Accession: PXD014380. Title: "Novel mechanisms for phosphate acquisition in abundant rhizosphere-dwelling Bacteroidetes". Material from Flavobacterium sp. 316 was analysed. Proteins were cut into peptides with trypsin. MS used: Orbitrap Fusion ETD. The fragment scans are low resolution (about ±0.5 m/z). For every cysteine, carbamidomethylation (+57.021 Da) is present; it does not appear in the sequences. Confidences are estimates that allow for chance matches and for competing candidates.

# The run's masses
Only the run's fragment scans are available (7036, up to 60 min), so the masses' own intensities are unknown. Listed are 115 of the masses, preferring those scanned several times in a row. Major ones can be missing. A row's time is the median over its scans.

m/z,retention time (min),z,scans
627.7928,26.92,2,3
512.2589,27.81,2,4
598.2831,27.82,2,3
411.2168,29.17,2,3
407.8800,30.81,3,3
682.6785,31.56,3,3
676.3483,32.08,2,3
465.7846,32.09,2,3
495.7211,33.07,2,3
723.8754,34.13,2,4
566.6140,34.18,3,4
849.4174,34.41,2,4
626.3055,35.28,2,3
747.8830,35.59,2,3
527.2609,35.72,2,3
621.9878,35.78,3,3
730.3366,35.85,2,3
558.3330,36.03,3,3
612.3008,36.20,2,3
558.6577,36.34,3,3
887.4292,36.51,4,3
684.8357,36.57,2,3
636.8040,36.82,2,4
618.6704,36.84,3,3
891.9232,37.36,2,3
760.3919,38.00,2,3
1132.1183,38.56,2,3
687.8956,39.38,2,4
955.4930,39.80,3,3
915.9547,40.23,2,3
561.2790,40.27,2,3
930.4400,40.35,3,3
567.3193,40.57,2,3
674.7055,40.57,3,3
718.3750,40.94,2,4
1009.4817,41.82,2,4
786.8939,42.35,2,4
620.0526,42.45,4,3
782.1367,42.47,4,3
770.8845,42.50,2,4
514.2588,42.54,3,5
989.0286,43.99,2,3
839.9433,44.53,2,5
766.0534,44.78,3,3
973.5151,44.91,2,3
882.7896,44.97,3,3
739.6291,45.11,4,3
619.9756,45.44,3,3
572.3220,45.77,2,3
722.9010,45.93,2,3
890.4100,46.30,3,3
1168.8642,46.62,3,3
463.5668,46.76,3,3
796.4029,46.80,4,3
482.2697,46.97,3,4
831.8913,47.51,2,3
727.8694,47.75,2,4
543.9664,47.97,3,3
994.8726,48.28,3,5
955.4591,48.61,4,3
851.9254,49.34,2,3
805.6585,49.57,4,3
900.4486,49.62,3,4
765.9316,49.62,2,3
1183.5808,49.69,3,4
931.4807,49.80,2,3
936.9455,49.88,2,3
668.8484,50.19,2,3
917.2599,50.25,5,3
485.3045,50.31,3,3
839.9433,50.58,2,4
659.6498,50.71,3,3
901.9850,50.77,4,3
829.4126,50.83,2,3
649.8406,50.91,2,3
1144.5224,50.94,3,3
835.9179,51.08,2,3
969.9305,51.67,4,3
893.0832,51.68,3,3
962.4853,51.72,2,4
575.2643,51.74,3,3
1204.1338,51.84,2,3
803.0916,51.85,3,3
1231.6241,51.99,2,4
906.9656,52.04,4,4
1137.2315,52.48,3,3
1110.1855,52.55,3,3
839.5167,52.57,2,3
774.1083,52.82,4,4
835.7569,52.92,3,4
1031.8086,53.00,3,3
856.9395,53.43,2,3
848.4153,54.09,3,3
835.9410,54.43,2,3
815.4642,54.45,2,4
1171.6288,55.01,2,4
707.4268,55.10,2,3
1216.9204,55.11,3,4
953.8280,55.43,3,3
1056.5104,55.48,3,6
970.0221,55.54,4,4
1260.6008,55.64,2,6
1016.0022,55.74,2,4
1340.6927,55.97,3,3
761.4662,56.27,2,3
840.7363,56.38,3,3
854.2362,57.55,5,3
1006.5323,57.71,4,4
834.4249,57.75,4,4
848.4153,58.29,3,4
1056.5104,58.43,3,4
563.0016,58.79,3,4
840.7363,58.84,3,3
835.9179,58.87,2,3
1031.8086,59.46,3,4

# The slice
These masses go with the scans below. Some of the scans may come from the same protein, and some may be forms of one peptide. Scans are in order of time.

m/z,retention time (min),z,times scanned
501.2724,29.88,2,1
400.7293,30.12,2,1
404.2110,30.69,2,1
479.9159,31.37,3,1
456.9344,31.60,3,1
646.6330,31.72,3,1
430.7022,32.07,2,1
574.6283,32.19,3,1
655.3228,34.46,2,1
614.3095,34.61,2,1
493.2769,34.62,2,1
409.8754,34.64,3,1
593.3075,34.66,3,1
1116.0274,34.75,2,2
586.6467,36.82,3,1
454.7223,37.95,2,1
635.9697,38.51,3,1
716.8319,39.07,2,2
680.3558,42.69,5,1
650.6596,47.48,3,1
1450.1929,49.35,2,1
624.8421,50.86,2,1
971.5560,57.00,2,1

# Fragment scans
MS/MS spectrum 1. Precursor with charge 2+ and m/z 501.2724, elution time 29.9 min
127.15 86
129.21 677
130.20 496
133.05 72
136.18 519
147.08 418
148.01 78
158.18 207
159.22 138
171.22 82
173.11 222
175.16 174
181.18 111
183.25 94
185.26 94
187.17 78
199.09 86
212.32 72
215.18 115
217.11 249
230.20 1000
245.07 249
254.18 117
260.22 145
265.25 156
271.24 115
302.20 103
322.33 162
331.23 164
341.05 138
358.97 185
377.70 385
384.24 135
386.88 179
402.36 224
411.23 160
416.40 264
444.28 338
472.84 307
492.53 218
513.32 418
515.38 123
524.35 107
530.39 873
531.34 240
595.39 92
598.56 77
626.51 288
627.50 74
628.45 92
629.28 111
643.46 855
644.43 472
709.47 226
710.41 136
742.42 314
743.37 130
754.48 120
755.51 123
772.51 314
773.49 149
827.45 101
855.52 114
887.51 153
Hits:
  GGDEINRIK	very high
Protein: Soluble aldose sugar dehydrogenase YliI (yliI_1, A0AAC9GJ82, Flavobacterium anhuiense)
Annotated peaks: 129.21: y1-H2O, 147.08: y1, 212.32: b3-H2O, 230.20: b3, 260.22: y2, 322.33: y5^2, 341.05: b4-H2O, 358.97: b4, 386.88: y6^2, 416.40: y3, 444.28: y7^2, 472.84: y8^2, 492.53: prec-H2O^2, 530.39: y4, 531.34: y4+i, 643.46: y5, 644.43: y5+i, 742.42: b7, 743.37: b7+i, 754.48: y6-H2O, 755.51: y6-NH3, 772.51: y6, 773.49: y6+i, 855.52: b8, 887.51: y7

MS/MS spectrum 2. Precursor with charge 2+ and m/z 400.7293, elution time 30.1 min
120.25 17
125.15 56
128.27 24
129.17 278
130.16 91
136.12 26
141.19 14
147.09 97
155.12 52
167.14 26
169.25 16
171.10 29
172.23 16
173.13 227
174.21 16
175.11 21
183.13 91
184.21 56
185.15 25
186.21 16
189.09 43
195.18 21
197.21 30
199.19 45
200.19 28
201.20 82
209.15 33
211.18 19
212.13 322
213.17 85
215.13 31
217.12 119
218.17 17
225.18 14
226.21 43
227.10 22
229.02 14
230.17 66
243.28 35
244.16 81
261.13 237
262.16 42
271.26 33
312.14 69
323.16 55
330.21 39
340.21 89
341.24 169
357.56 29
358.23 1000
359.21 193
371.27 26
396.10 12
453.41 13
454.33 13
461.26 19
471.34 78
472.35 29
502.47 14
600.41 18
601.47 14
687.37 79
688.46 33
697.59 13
Hits:
  LSEIPNK	high
Protein: Por secretion system C-terminal sorting domain-containing protein (SAMN02927916_4105, A0ABY0M1U6, Flavobacterium anhuiense)
Annotated peaks: 129.17: y1-H2O, 147.09: y1, 173.13: a2, 183.13: b2-H2O, 201.20: b2, 244.16: y2-NH3, 261.13: y2, 312.14: b3-H2O, 330.21: b3, 340.21: y3-H2O, 341.24: y3-NH3, 358.23: y3, 359.21: y3+i, 471.34: y4, 472.35: y4+i, 687.37: y6, 688.46: y6+i

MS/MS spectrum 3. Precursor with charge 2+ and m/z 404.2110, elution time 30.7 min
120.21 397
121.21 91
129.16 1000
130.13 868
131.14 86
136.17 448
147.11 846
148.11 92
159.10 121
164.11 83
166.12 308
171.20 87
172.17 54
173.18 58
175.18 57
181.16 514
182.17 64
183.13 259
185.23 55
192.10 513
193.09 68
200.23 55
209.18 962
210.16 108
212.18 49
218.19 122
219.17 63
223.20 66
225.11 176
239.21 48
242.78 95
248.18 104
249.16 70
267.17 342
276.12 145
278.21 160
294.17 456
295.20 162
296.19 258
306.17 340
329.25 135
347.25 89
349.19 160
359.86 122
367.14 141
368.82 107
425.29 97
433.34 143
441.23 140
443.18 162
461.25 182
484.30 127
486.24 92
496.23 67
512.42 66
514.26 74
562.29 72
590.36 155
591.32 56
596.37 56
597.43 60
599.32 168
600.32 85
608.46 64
Hits:
  AHSAFFK	very high
Protein: Enamine deaminase RidA, house cleaning of reactive enamine intermediates, YjgF/YER057c/UK114 family (SAMN02927916_1555, A0ABY0LJF6, Flavobacterium anhuiense)
Annotated peaks: 120.21: Imm-F, 129.16: y1-H2O, 147.11: y1, 181.16: a2, 209.18: b2, 276.12: y2-H2O, 278.21: b3-H2O, 294.17: y2, 296.19: b3, 349.19: b4-H2O, 367.14: b4, 368.82: y6^2, 441.23: y3, 496.23: b5-H2O, 512.42: y4, 514.26: b5, 599.32: y5, 600.32: y5+i

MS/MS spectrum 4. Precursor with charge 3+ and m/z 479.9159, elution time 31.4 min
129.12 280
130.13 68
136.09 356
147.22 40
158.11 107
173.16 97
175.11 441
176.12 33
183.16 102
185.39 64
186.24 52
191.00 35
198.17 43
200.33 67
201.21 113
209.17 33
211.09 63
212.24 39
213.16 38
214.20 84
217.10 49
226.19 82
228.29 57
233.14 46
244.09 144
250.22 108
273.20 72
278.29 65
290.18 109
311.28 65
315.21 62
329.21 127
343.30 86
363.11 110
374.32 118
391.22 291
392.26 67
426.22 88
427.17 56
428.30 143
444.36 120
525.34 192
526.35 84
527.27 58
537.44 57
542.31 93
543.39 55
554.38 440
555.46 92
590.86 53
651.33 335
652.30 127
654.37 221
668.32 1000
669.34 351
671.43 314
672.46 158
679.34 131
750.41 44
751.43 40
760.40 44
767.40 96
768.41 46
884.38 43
Hits: unidentified

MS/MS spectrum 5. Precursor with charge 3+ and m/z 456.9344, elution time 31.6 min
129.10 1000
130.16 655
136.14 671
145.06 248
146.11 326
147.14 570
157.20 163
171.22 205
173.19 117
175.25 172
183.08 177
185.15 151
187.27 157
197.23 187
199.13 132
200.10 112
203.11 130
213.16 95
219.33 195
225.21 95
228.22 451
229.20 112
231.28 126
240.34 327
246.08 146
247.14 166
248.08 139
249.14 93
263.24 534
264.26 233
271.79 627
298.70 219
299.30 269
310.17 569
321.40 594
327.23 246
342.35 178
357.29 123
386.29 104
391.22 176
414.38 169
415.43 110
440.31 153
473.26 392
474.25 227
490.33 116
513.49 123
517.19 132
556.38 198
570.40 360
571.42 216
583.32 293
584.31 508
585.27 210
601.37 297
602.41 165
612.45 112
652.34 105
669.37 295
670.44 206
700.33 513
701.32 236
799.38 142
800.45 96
Hits:
  IIDITILPEWR	low
Protein: Ribosomal protein S18 acetylase RimI (SAMN02927916_0061, A0ABY0M4W2, Flavobacterium anhuiense), if the peptide is right
Annotated peaks: 175.25: y1, 199.13: a2, 440.31: b8^2, 490.33: y3, 556.38: b5, 669.37: b6, 700.33: y5, 701.32: y5+i

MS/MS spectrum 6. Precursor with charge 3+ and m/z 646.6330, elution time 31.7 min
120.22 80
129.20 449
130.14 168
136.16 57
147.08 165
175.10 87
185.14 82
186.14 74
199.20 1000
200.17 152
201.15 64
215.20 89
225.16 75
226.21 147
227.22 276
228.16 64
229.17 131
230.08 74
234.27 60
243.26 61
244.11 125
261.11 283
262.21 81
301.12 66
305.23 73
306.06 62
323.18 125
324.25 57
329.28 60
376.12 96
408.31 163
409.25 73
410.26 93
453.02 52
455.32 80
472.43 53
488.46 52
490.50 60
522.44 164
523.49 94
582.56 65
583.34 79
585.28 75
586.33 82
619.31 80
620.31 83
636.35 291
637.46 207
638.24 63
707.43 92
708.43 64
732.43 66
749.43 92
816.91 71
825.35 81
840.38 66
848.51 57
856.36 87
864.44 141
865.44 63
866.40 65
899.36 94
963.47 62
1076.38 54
Hits:
  IIANHSGM[Oxidation]SM[Oxidation]DINNFNK	very high
Protein: Por secretion system C-terminal sorting domain-containing protein (SAMN02927916_4105, A0ABY0M1U6, Flavobacterium anhuiense)
Annotated peaks: 120.22: Imm-F, 129.20: y1-H2O, 147.08: y1, 199.20: a2, 227.22: b2, 243.26: y2-H2O, 244.11: y2-NH3, 261.11: y2, 408.31: y3, 455.32: b9-H2O^2, 522.44: y4, 586.33: b11-H2O^2, 619.31: b6-NH3 or y5-NH3, 636.35: y5 or b6, 732.43: y6-NH3, 749.43: y6, 840.38: b8, 856.36: y15^2, 864.44: y7, 865.44: y7+i

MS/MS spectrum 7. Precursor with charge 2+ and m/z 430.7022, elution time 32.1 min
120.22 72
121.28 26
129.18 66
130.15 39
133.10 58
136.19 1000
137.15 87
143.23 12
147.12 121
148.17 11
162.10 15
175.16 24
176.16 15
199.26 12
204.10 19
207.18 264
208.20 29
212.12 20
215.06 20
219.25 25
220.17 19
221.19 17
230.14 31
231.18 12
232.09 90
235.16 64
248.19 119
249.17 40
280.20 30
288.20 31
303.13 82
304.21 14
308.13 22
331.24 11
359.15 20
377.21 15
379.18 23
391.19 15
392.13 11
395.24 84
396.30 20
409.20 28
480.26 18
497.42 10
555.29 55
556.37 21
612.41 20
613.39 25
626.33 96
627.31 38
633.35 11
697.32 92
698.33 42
Hits:
  YAACFTK	very high
Protein: Por secretion system C-terminal sorting domain-containing protein (SAMN02927916_4105, A0ABY0M1U6, Flavobacterium anhuiense)
Annotated peaks: 120.22: Imm-F, 129.18: y1-H2O, 147.12: y1, 207.18: a2, 230.14: y2-H2O, 235.16: b2, 248.19: y2, 288.20: b3-H2O, 395.24: y3, 396.30: y3+i, 555.29: y4, 556.37: y4+i, 613.39: b5, 626.33: y5, 627.31: y5+i, 697.32: y6, 698.33: y6+i

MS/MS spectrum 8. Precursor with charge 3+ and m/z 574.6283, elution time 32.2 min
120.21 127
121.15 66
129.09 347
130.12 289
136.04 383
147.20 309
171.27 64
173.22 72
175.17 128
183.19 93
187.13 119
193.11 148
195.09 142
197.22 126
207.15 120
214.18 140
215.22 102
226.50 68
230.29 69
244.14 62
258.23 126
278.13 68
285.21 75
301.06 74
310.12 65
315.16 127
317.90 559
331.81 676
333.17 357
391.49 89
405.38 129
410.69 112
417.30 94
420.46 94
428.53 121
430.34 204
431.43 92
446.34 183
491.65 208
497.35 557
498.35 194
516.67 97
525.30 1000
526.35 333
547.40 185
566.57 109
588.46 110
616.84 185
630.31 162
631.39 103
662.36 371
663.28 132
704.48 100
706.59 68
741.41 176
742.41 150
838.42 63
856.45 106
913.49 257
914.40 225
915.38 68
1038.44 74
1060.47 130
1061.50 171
Hits:
  GRTPIHFGN[Deamidated]GHTIGEK	very high
Protein: Microcystin-dependent protein (SAMN02927916_0064, A0ABY0M4U6, Flavobacterium anhuiense)
Annotated peaks: 120.21: Imm-F, 129.09: y1-H2O, 147.20: y1, 197.22: b2-NH3, 214.18: b2, 258.23: y2-H2O, 315.16: b3, 331.81: b6^2, 333.17: y3, 405.38: b7^2, 446.34: y4, 497.35: a5, 525.30: b5, 526.35: b5+i, 547.40: y5, 588.46: b11^2, 662.36: b6, 663.28: b6+i, 704.48: y13^2, 741.41: y7, 838.42: y8-H2O, 856.45: y8, 913.49: y9, 1038.44: b10, 1060.47: y10

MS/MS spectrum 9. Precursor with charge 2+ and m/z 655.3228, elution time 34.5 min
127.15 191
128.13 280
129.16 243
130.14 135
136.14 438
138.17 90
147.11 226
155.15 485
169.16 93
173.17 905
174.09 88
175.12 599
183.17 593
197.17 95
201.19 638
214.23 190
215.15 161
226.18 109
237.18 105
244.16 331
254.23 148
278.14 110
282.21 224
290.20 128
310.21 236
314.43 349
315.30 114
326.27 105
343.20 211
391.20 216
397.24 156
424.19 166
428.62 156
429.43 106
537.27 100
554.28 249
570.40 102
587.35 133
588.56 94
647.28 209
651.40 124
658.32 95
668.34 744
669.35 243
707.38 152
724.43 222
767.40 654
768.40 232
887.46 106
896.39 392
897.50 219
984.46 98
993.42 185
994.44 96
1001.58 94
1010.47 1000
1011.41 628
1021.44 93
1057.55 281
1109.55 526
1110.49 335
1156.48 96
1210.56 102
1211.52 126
Hits: unidentified

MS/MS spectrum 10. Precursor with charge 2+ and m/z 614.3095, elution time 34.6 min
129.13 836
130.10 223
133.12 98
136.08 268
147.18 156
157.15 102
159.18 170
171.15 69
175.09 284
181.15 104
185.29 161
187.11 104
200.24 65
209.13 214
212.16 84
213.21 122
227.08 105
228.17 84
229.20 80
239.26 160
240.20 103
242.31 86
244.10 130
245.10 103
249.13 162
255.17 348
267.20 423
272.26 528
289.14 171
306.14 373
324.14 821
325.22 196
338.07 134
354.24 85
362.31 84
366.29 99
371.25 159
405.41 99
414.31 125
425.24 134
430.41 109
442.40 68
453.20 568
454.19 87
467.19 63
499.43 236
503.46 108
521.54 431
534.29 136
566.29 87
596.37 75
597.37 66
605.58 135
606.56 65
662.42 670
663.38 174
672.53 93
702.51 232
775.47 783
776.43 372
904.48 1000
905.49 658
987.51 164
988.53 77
Hits:
  DAHEIYQVPR	very high
Protein: Acetaldehyde dehydrogenase 2 (acoD, A0AAC9D3D5, Flavobacterium anhuiense)
Annotated peaks: 136.08: Imm-Y, 157.15: y1-H2O, 159.18: a2, 175.09: y1, 187.11: b2, 255.17: y2-NH3, 272.26: y2, 306.14: b3-H2O, 324.14: b3, 354.24: y3-NH3, 371.25: y3, 425.24: a4, 453.20: b4, 454.19: b4+i, 499.43: y4, 521.54: y8^2, 566.29: b5, 605.58: prec-H2O^2, 662.42: y5, 663.38: y5+i, 775.47: y6, 776.43: y6+i, 904.48: y7, 905.49: y7+i

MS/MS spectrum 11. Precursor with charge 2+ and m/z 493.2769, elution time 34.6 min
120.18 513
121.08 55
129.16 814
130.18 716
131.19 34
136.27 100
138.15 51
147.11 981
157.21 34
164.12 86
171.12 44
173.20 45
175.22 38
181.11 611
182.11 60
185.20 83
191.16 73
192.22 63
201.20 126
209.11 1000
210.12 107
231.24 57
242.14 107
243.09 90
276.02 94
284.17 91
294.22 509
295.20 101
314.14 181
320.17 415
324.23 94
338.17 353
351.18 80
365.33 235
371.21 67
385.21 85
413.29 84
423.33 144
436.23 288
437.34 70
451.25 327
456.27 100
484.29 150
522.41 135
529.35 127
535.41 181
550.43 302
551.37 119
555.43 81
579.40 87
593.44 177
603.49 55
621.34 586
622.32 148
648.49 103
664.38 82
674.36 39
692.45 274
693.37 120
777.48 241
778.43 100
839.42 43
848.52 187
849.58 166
Hits: not identified

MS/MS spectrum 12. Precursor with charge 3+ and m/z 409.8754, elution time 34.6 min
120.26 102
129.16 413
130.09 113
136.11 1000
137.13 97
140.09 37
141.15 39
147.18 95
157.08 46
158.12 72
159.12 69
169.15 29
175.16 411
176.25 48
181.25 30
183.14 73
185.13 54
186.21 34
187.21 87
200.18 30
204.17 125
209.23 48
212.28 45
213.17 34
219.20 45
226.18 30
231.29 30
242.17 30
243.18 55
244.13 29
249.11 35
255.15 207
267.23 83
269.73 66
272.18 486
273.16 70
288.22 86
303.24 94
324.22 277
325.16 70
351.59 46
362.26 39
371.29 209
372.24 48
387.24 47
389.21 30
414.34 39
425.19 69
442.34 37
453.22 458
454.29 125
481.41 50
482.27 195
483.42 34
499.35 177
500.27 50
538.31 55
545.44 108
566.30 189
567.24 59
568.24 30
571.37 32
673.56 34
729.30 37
The same neutral mass as scan 10, at another charge and at about the same time. The peaks in common include scan 10's b2, b3, b4, b5, y1, y2, y3 and y4.
Hits:
  DAHEIYQVPR	very high
Protein: Acetaldehyde dehydrogenase 2 (acoD, A0AAC9D3D5, Flavobacterium anhuiense)
Annotated peaks: 136.11: Imm-Y, 158.12: y1-NH3, 169.15: b2-H2O, 175.16: y1, 187.21: b2, 255.15: y2-NH3, 272.18: y2, 324.22: b3, 371.29: y3, 372.24: y3+i, 453.22: b4, 454.29: b4+i, 482.27: y4-NH3, 483.42: y4-NH3+i, 499.35: y4, 500.27: y4+i, 566.30: b5, 567.24: b5+i, 729.30: b6

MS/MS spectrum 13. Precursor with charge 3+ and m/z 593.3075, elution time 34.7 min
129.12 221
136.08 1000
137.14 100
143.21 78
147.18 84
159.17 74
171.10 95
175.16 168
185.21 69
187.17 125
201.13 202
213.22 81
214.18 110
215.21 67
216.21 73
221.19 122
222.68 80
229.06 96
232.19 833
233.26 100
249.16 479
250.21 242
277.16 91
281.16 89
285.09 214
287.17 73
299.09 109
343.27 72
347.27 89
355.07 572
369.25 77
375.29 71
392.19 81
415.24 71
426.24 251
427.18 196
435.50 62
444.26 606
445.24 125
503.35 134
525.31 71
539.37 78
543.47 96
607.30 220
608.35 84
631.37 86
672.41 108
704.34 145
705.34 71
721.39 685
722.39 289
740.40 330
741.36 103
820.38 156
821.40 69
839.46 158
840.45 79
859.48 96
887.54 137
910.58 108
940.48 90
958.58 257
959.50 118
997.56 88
Hits:
  KTITVETNAVNYPDGR	very high
Protein: DUF1573 domain containing protein (NU08_2508, A0A444VY44, Flavobacterium anhuiense)
Annotated peaks: 136.08: Imm-Y, 175.16: y1, 214.18: y2-H2O, 232.19: y2, 343.27: b3, 347.27: y3, 426.24: y4-H2O or b4-H2O, 435.50: b8-H2O^2, 444.26: y4, 445.24: y4+i, 503.35: y9^2, 525.31: b5-H2O, 543.47: b5, 607.30: y5, 608.35: y5+i, 672.41: b6, 704.34: y6-NH3, 705.34: y6-NH3+i, 721.39: y6, 722.39: y6+i, 820.38: y7, 821.40: y7+i, 887.54: b8, 958.58: b9, 959.50: b9+i

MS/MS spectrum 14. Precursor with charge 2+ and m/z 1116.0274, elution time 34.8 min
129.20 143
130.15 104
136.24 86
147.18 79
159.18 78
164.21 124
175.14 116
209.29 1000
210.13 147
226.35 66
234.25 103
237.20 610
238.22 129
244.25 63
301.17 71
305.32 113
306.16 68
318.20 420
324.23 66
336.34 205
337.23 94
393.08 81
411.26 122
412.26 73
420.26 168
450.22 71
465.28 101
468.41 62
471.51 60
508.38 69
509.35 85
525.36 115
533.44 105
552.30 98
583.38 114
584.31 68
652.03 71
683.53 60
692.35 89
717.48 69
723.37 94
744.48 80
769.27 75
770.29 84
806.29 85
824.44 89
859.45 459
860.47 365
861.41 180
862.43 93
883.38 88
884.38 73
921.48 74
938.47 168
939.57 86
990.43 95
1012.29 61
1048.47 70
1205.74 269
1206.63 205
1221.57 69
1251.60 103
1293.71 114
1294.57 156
Hits:
  HVVNTTTANPGQQNWYDASK	very high
Protein: Por secretion system C-terminal sorting domain-containing protein (SAMN02927916_4105, A0ABY0M1U6, Flavobacterium anhuiense)
Annotated peaks: 129.20: y1-H2O, 136.24: Imm-Y, 147.18: y1, 159.18: Imm-W, 209.29: a2, 234.25: y2, 237.20: b2, 305.32: y3, 318.20: b3-H2O, 336.34: b3, 420.26: y4, 450.22: b4, 533.44: b5-H2O, 583.38: y5, 824.44: b8, 883.38: y7, 921.48: b9-NH3, 938.47: b9, 939.57: b9+i, 1293.71: y11

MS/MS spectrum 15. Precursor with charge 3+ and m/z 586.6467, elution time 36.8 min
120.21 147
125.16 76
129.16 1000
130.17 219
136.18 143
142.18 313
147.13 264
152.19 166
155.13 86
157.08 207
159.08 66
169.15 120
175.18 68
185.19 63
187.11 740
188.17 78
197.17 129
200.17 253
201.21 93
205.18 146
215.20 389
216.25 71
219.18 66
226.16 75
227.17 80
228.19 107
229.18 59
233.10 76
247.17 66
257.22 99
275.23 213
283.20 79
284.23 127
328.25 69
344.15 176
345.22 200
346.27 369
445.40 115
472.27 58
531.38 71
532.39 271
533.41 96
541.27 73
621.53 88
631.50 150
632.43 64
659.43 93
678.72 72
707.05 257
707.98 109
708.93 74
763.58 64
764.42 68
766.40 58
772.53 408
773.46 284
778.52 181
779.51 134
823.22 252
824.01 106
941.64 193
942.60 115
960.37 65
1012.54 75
Hits:
  LTMGDGNKYFVSVAKK	very high
Protein: Uncharacterized protein (NU08_0039, A0A444W4F6, Flavobacterium anhuiense)
Annotated peaks: 120.21: Imm-F, 129.16: y1-H2O, 136.18: Imm-Y, 147.13: y1, 187.11: a2, 197.17: b2-H2O, 215.20: b2, 257.22: y2-H2O, 275.23: y2, 345.22: b7^2, 346.27: y3, 445.40: y4, 532.39: y5, 533.41: y5+i, 631.50: y6, 632.43: y6+i, 707.05: y13^2 or b13^2, 763.58: y14-H2O^2, 772.53: y14^2, 778.52: y7, 823.22: y15^2, 941.64: y8, 942.60: y8+i

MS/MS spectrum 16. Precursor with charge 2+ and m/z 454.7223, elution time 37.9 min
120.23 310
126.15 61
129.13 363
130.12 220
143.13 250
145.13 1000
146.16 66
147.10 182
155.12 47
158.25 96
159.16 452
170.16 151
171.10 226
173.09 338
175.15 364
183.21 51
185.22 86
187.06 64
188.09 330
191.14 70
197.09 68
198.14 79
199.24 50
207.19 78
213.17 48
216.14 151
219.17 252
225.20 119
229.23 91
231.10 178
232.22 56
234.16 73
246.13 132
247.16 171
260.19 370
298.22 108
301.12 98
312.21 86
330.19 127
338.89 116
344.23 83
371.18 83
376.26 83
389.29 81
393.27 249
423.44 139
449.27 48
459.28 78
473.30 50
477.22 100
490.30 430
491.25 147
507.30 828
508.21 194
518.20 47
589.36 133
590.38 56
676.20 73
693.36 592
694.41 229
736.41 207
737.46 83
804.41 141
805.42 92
Hits:
  NTWNFAR	very high
Protein: NADH-quinone oxidoreductase subunit F (SAMN02927916_0702, A0ABY0L8Y9, Flavobacterium anhuiense)
Annotated peaks: 120.23: Imm-F, 159.16: Imm-W, 175.15: y1, 188.09: a2, 198.14: b2-H2O, 216.14: b2, 246.13: y2, 376.26: y3-NH3, 393.27: y3, 490.30: y4-NH3, 491.25: y4-NH3+i, 507.30: y4, 508.21: y4+i, 693.36: y5, 694.41: y5+i

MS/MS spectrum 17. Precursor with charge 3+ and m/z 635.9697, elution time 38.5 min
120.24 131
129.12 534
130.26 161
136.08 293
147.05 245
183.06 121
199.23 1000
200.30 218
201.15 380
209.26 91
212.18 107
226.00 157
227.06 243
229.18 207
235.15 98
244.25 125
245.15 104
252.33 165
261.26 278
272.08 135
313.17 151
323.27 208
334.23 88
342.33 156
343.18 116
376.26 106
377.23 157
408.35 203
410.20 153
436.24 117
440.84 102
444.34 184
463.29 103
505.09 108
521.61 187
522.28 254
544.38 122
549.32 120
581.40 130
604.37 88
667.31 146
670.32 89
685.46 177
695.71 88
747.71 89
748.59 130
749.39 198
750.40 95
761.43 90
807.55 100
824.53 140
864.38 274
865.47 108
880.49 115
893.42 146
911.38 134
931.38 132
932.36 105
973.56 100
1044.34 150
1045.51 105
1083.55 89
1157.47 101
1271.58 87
Against scan 6, this peptide measures about 31.99 Da lighter. Shared peaks include scan 6's b2, y1, y2, y3, y4, y6 and y7.
Hits:
  IIANHSGMSMDINNFNK	very high
Protein: Por secretion system C-terminal sorting domain-containing protein (SAMN02927916_4105, A0ABY0M1U6, Flavobacterium anhuiense)
Annotated peaks: 120.24: Imm-F, 129.12: y1-H2O, 147.05: y1, 199.23: a2, 209.26: b2-H2O, 227.06: b2, 261.26: y2, 408.35: y3, 521.61: b10^2, 522.28: y4, 549.32: b5, 747.71: y13^2, 749.39: y6, 750.40: y6+i, 824.53: b8, 864.38: y7, 865.47: y7+i, 880.49: b16^2, 911.38: b9, 1157.47: b11

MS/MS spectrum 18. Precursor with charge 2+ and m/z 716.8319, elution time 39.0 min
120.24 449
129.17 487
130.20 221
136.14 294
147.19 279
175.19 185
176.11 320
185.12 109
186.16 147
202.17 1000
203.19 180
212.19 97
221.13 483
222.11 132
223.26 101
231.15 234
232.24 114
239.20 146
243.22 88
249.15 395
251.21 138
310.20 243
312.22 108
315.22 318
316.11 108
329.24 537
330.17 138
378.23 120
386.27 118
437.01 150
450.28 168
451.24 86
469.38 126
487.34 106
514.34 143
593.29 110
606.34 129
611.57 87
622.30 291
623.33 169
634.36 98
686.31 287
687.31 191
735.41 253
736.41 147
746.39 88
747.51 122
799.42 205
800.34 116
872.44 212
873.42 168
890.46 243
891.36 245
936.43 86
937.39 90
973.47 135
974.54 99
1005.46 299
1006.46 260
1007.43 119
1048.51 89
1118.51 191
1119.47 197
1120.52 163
Hits:
  FTFTHLGDGM[Oxidation]YK	very high
Protein: Por secretion system C-terminal sorting domain-containing protein (SAMN02927916_4105, A0ABY0M1U6, Flavobacterium anhuiense)
Annotated peaks: 129.17: y1-H2O, 136.14: Imm-Y, 147.19: y1, 221.13: a2, 231.15: b2-H2O, 249.15: b2, 310.20: y2, 378.23: b3-H2O, 514.34: y4, 606.34: a5, 634.36: b5, 686.31: y6, 747.51: b6, 799.42: y7, 800.34: y7+i, 936.43: y8

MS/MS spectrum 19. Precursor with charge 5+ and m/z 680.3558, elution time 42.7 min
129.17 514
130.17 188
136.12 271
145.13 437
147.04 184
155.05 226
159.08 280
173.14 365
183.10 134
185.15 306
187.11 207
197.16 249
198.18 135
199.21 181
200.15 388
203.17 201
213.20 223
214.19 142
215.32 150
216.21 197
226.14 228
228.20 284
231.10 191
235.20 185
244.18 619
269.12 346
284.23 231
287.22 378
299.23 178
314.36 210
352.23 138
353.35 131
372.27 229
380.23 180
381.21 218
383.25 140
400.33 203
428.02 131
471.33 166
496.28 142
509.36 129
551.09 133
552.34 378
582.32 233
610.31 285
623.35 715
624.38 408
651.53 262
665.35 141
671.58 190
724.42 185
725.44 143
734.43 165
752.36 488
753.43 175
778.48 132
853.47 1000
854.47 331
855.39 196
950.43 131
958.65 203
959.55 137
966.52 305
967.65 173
Hits:
  ATNLALDKQDGPTILVGHSWGGTVITEAGNHPK	very high
Protein: Pimeloyl-ACP methyl ester carboxylesterase (SAMN02927916_2309, A0ABY0LQB5, Flavobacterium anhuiense)
Annotated peaks: 129.17: y1-H2O, 145.13: a2, 147.04: y1, 159.08: Imm-W, 173.14: b2, 226.14: y2-H2O, 244.18: y2, 269.12: b3-H2O, 287.22: b3, 372.27: a4, 381.21: y3, 383.25: b4-NH3, 400.33: b4, 471.33: b5, 552.34: y5, 623.35: y6, 752.36: y7, 753.43: y7+i, 853.47: y8, 966.52: y9, 967.65: y9+i

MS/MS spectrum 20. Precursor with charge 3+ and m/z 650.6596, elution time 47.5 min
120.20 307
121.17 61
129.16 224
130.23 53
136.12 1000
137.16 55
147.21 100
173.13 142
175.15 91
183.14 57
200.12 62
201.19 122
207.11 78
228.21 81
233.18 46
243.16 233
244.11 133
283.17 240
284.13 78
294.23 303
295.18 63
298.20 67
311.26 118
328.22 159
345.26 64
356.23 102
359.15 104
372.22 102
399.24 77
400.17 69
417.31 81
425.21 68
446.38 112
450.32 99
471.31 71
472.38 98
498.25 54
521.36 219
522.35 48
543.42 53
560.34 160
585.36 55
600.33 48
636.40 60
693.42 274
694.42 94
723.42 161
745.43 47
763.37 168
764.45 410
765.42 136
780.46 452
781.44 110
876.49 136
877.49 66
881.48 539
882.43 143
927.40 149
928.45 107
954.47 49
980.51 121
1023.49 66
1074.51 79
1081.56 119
Hits:
  YKNEDLIFYAGDAGVFK	very high
Protein: Por secretion system C-terminal sorting domain-containing protein (SAMN02927916_4105, A0ABY0M1U6, Flavobacterium anhuiense)
Annotated peaks: 120.20: Imm-F, 129.16: y1-H2O, 136.12: Imm-Y, 147.21: y1, 294.23: y2, 450.32: y4, 521.36: y5, 522.35: y5+i, 636.40: y6, 693.42: y7, 694.42: y7+i, 745.43: b6-H2O, 763.37: b6, 764.45: y8, 765.42: y8+i, 876.49: b7, 877.49: b7+i, 927.40: y9, 928.45: y9+i, 1023.49: b8, 1074.51: y10

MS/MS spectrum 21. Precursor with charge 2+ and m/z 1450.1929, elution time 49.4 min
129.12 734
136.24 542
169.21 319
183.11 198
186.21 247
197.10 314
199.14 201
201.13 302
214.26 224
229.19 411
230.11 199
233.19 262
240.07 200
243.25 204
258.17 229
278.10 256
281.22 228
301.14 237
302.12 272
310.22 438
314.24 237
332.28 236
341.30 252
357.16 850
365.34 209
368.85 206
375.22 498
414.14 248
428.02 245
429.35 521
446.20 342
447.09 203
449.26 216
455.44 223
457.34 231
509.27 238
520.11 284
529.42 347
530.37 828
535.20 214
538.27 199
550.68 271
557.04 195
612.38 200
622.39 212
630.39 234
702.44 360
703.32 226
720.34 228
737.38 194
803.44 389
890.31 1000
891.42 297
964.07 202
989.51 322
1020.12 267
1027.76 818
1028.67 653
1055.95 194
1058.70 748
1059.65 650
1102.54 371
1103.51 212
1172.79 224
Hits:
  VEQYPYNATTNQQFILVSTGDGYYK	high
Protein: Por secretion system C-terminal sorting domain-containing protein (SAMN02927916_4105, A0ABY0M1U6, Flavobacterium anhuiense)
Annotated peaks: 129.12: y1-H2O, 136.24: Imm-Y, 201.13: a2, 229.19: b2, 310.22: y2, 357.16: b3, 520.11: b4, 530.37: y4, 702.44: y6, 803.44: y7, 890.31: y8, 891.42: y8+i, 989.51: y9, 1102.54: y10, 1103.51: y10+i

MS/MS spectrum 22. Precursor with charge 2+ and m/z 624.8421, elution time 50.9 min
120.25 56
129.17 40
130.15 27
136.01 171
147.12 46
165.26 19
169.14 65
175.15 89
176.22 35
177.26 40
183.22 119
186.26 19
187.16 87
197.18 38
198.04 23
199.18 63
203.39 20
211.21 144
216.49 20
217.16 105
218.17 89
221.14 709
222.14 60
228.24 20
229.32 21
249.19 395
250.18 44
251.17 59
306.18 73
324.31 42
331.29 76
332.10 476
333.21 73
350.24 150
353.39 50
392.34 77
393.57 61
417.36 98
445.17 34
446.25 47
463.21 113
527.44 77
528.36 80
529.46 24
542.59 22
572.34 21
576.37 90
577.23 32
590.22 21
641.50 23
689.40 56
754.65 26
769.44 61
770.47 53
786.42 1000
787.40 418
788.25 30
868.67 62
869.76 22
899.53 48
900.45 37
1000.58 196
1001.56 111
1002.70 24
Hits:
  TFTLPLIAGCR	very high
Protein: Por secretion system C-terminal sorting domain-containing protein (SAMN02927916_4105, A0ABY0M1U6, Flavobacterium anhuiense)
Annotated peaks: 120.25: Imm-F, 175.15: y1, 221.14: a2, 249.19: b2, 332.10: b3-H2O, 350.24: b3, 392.34: y3, 463.21: y4 or b4, 576.37: y5, 577.23: y5+i, 689.40: y6, 786.42: y7, 787.40: y7+i, 899.53: y8, 1000.58: y9, 1001.56: y9+i

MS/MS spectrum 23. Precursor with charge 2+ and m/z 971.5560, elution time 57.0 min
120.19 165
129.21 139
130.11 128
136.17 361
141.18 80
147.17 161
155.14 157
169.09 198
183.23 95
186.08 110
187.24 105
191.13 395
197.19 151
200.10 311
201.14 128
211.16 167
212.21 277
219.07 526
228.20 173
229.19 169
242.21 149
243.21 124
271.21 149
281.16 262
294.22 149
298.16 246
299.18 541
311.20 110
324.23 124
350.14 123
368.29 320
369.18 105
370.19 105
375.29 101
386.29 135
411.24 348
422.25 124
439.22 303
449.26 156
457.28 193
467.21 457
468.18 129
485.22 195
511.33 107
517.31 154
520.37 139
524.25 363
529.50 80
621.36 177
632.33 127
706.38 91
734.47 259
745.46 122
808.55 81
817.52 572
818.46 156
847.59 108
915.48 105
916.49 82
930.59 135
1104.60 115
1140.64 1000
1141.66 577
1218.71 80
Hits: unassigned

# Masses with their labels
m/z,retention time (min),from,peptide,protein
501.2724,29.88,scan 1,GGDEINRIK,Soluble aldose sugar dehydrogenase YliI (A0AAC9GJ82)
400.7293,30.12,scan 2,LSEIPNK,Por secretion system C-terminal sorting domain-containing protein (A0ABY0M1U6)
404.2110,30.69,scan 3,AHSAFFK,"Enamine deaminase RidA, house cleaning of reactive enamine intermediates, YjgF/YER057c/UK114 family (A0ABY0LJF6)"
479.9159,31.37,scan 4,not assigned,-
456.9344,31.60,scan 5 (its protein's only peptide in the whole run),IIDITILPEWR (only a guess),"Ribosomal protein S18 acetylase RimI (A0ABY0M4W2), if the peptide is right (rests on one peptide)"
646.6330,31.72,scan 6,IIANHSGM[Oxidation]SM[Oxidation]DINNFNK,Por secretion system C-terminal sorting domain-containing protein (A0ABY0M1U6)
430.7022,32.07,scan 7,YAACFTK,Por secretion system C-terminal sorting domain-containing protein (A0ABY0M1U6)
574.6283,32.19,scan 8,GRTPIHFGN[Deamidated]GHTIGEK,Microcystin-dependent protein (A0ABY0M4U6)
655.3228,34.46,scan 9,not assigned,-
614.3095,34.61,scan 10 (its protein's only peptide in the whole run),DAHEIYQVPR,acoD (rests on one peptide)
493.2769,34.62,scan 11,not assigned,-
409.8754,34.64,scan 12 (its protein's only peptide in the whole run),DAHEIYQVPR,acoD (rests on one peptide)
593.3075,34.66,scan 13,KTITVETNAVNYPDGR,DUF1573 domain containing protein (A0A444VY44)
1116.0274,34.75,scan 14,HVVNTTTANPGQQNWYDASK,Por secretion system C-terminal sorting domain-containing protein (A0ABY0M1U6)
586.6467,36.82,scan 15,LTMGDGNKYFVSVAKK,Uncharacterized protein (A0A444W4F6)
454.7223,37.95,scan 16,NTWNFAR,NADH-quinone oxidoreductase subunit F (A0ABY0L8Y9)
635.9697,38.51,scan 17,IIANHSGMSMDINNFNK,Por secretion system C-terminal sorting domain-containing protein (A0ABY0M1U6)
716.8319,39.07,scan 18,FTFTHLGDGM[Oxidation]YK,Por secretion system C-terminal sorting domain-containing protein (A0ABY0M1U6)
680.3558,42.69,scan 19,ATNLALDKQDGPTILVGHSWGGTVITEAGNHPK,Pimeloyl-ACP methyl ester carboxylesterase (A0ABY0LQB5)
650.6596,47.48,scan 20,YKNEDLIFYAGDAGVFK,Por secretion system C-terminal sorting domain-containing protein (A0ABY0M1U6)
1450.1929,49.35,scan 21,VEQYPYNATTNQQFILVSTGDGYYK,Por secretion system C-terminal sorting domain-containing protein (A0ABY0M1U6)
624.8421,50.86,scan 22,TFTLPLIAGCR,Por secretion system C-terminal sorting domain-containing protein (A0ABY0M1U6)
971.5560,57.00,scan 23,not assigned,-

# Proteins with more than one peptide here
- Scans 2, 6, 7, 14, 17, 18, 20, 21 and 22: 8 peptides of Por secretion system C-terminal sorting domain-containing protein (SAMN02927916_4105, A0ABY0M1U6, Flavobacterium anhuiense). These scans cover residues 95-119, 261-277, 341-360, 561-589 and 595-619 of its 882 residues.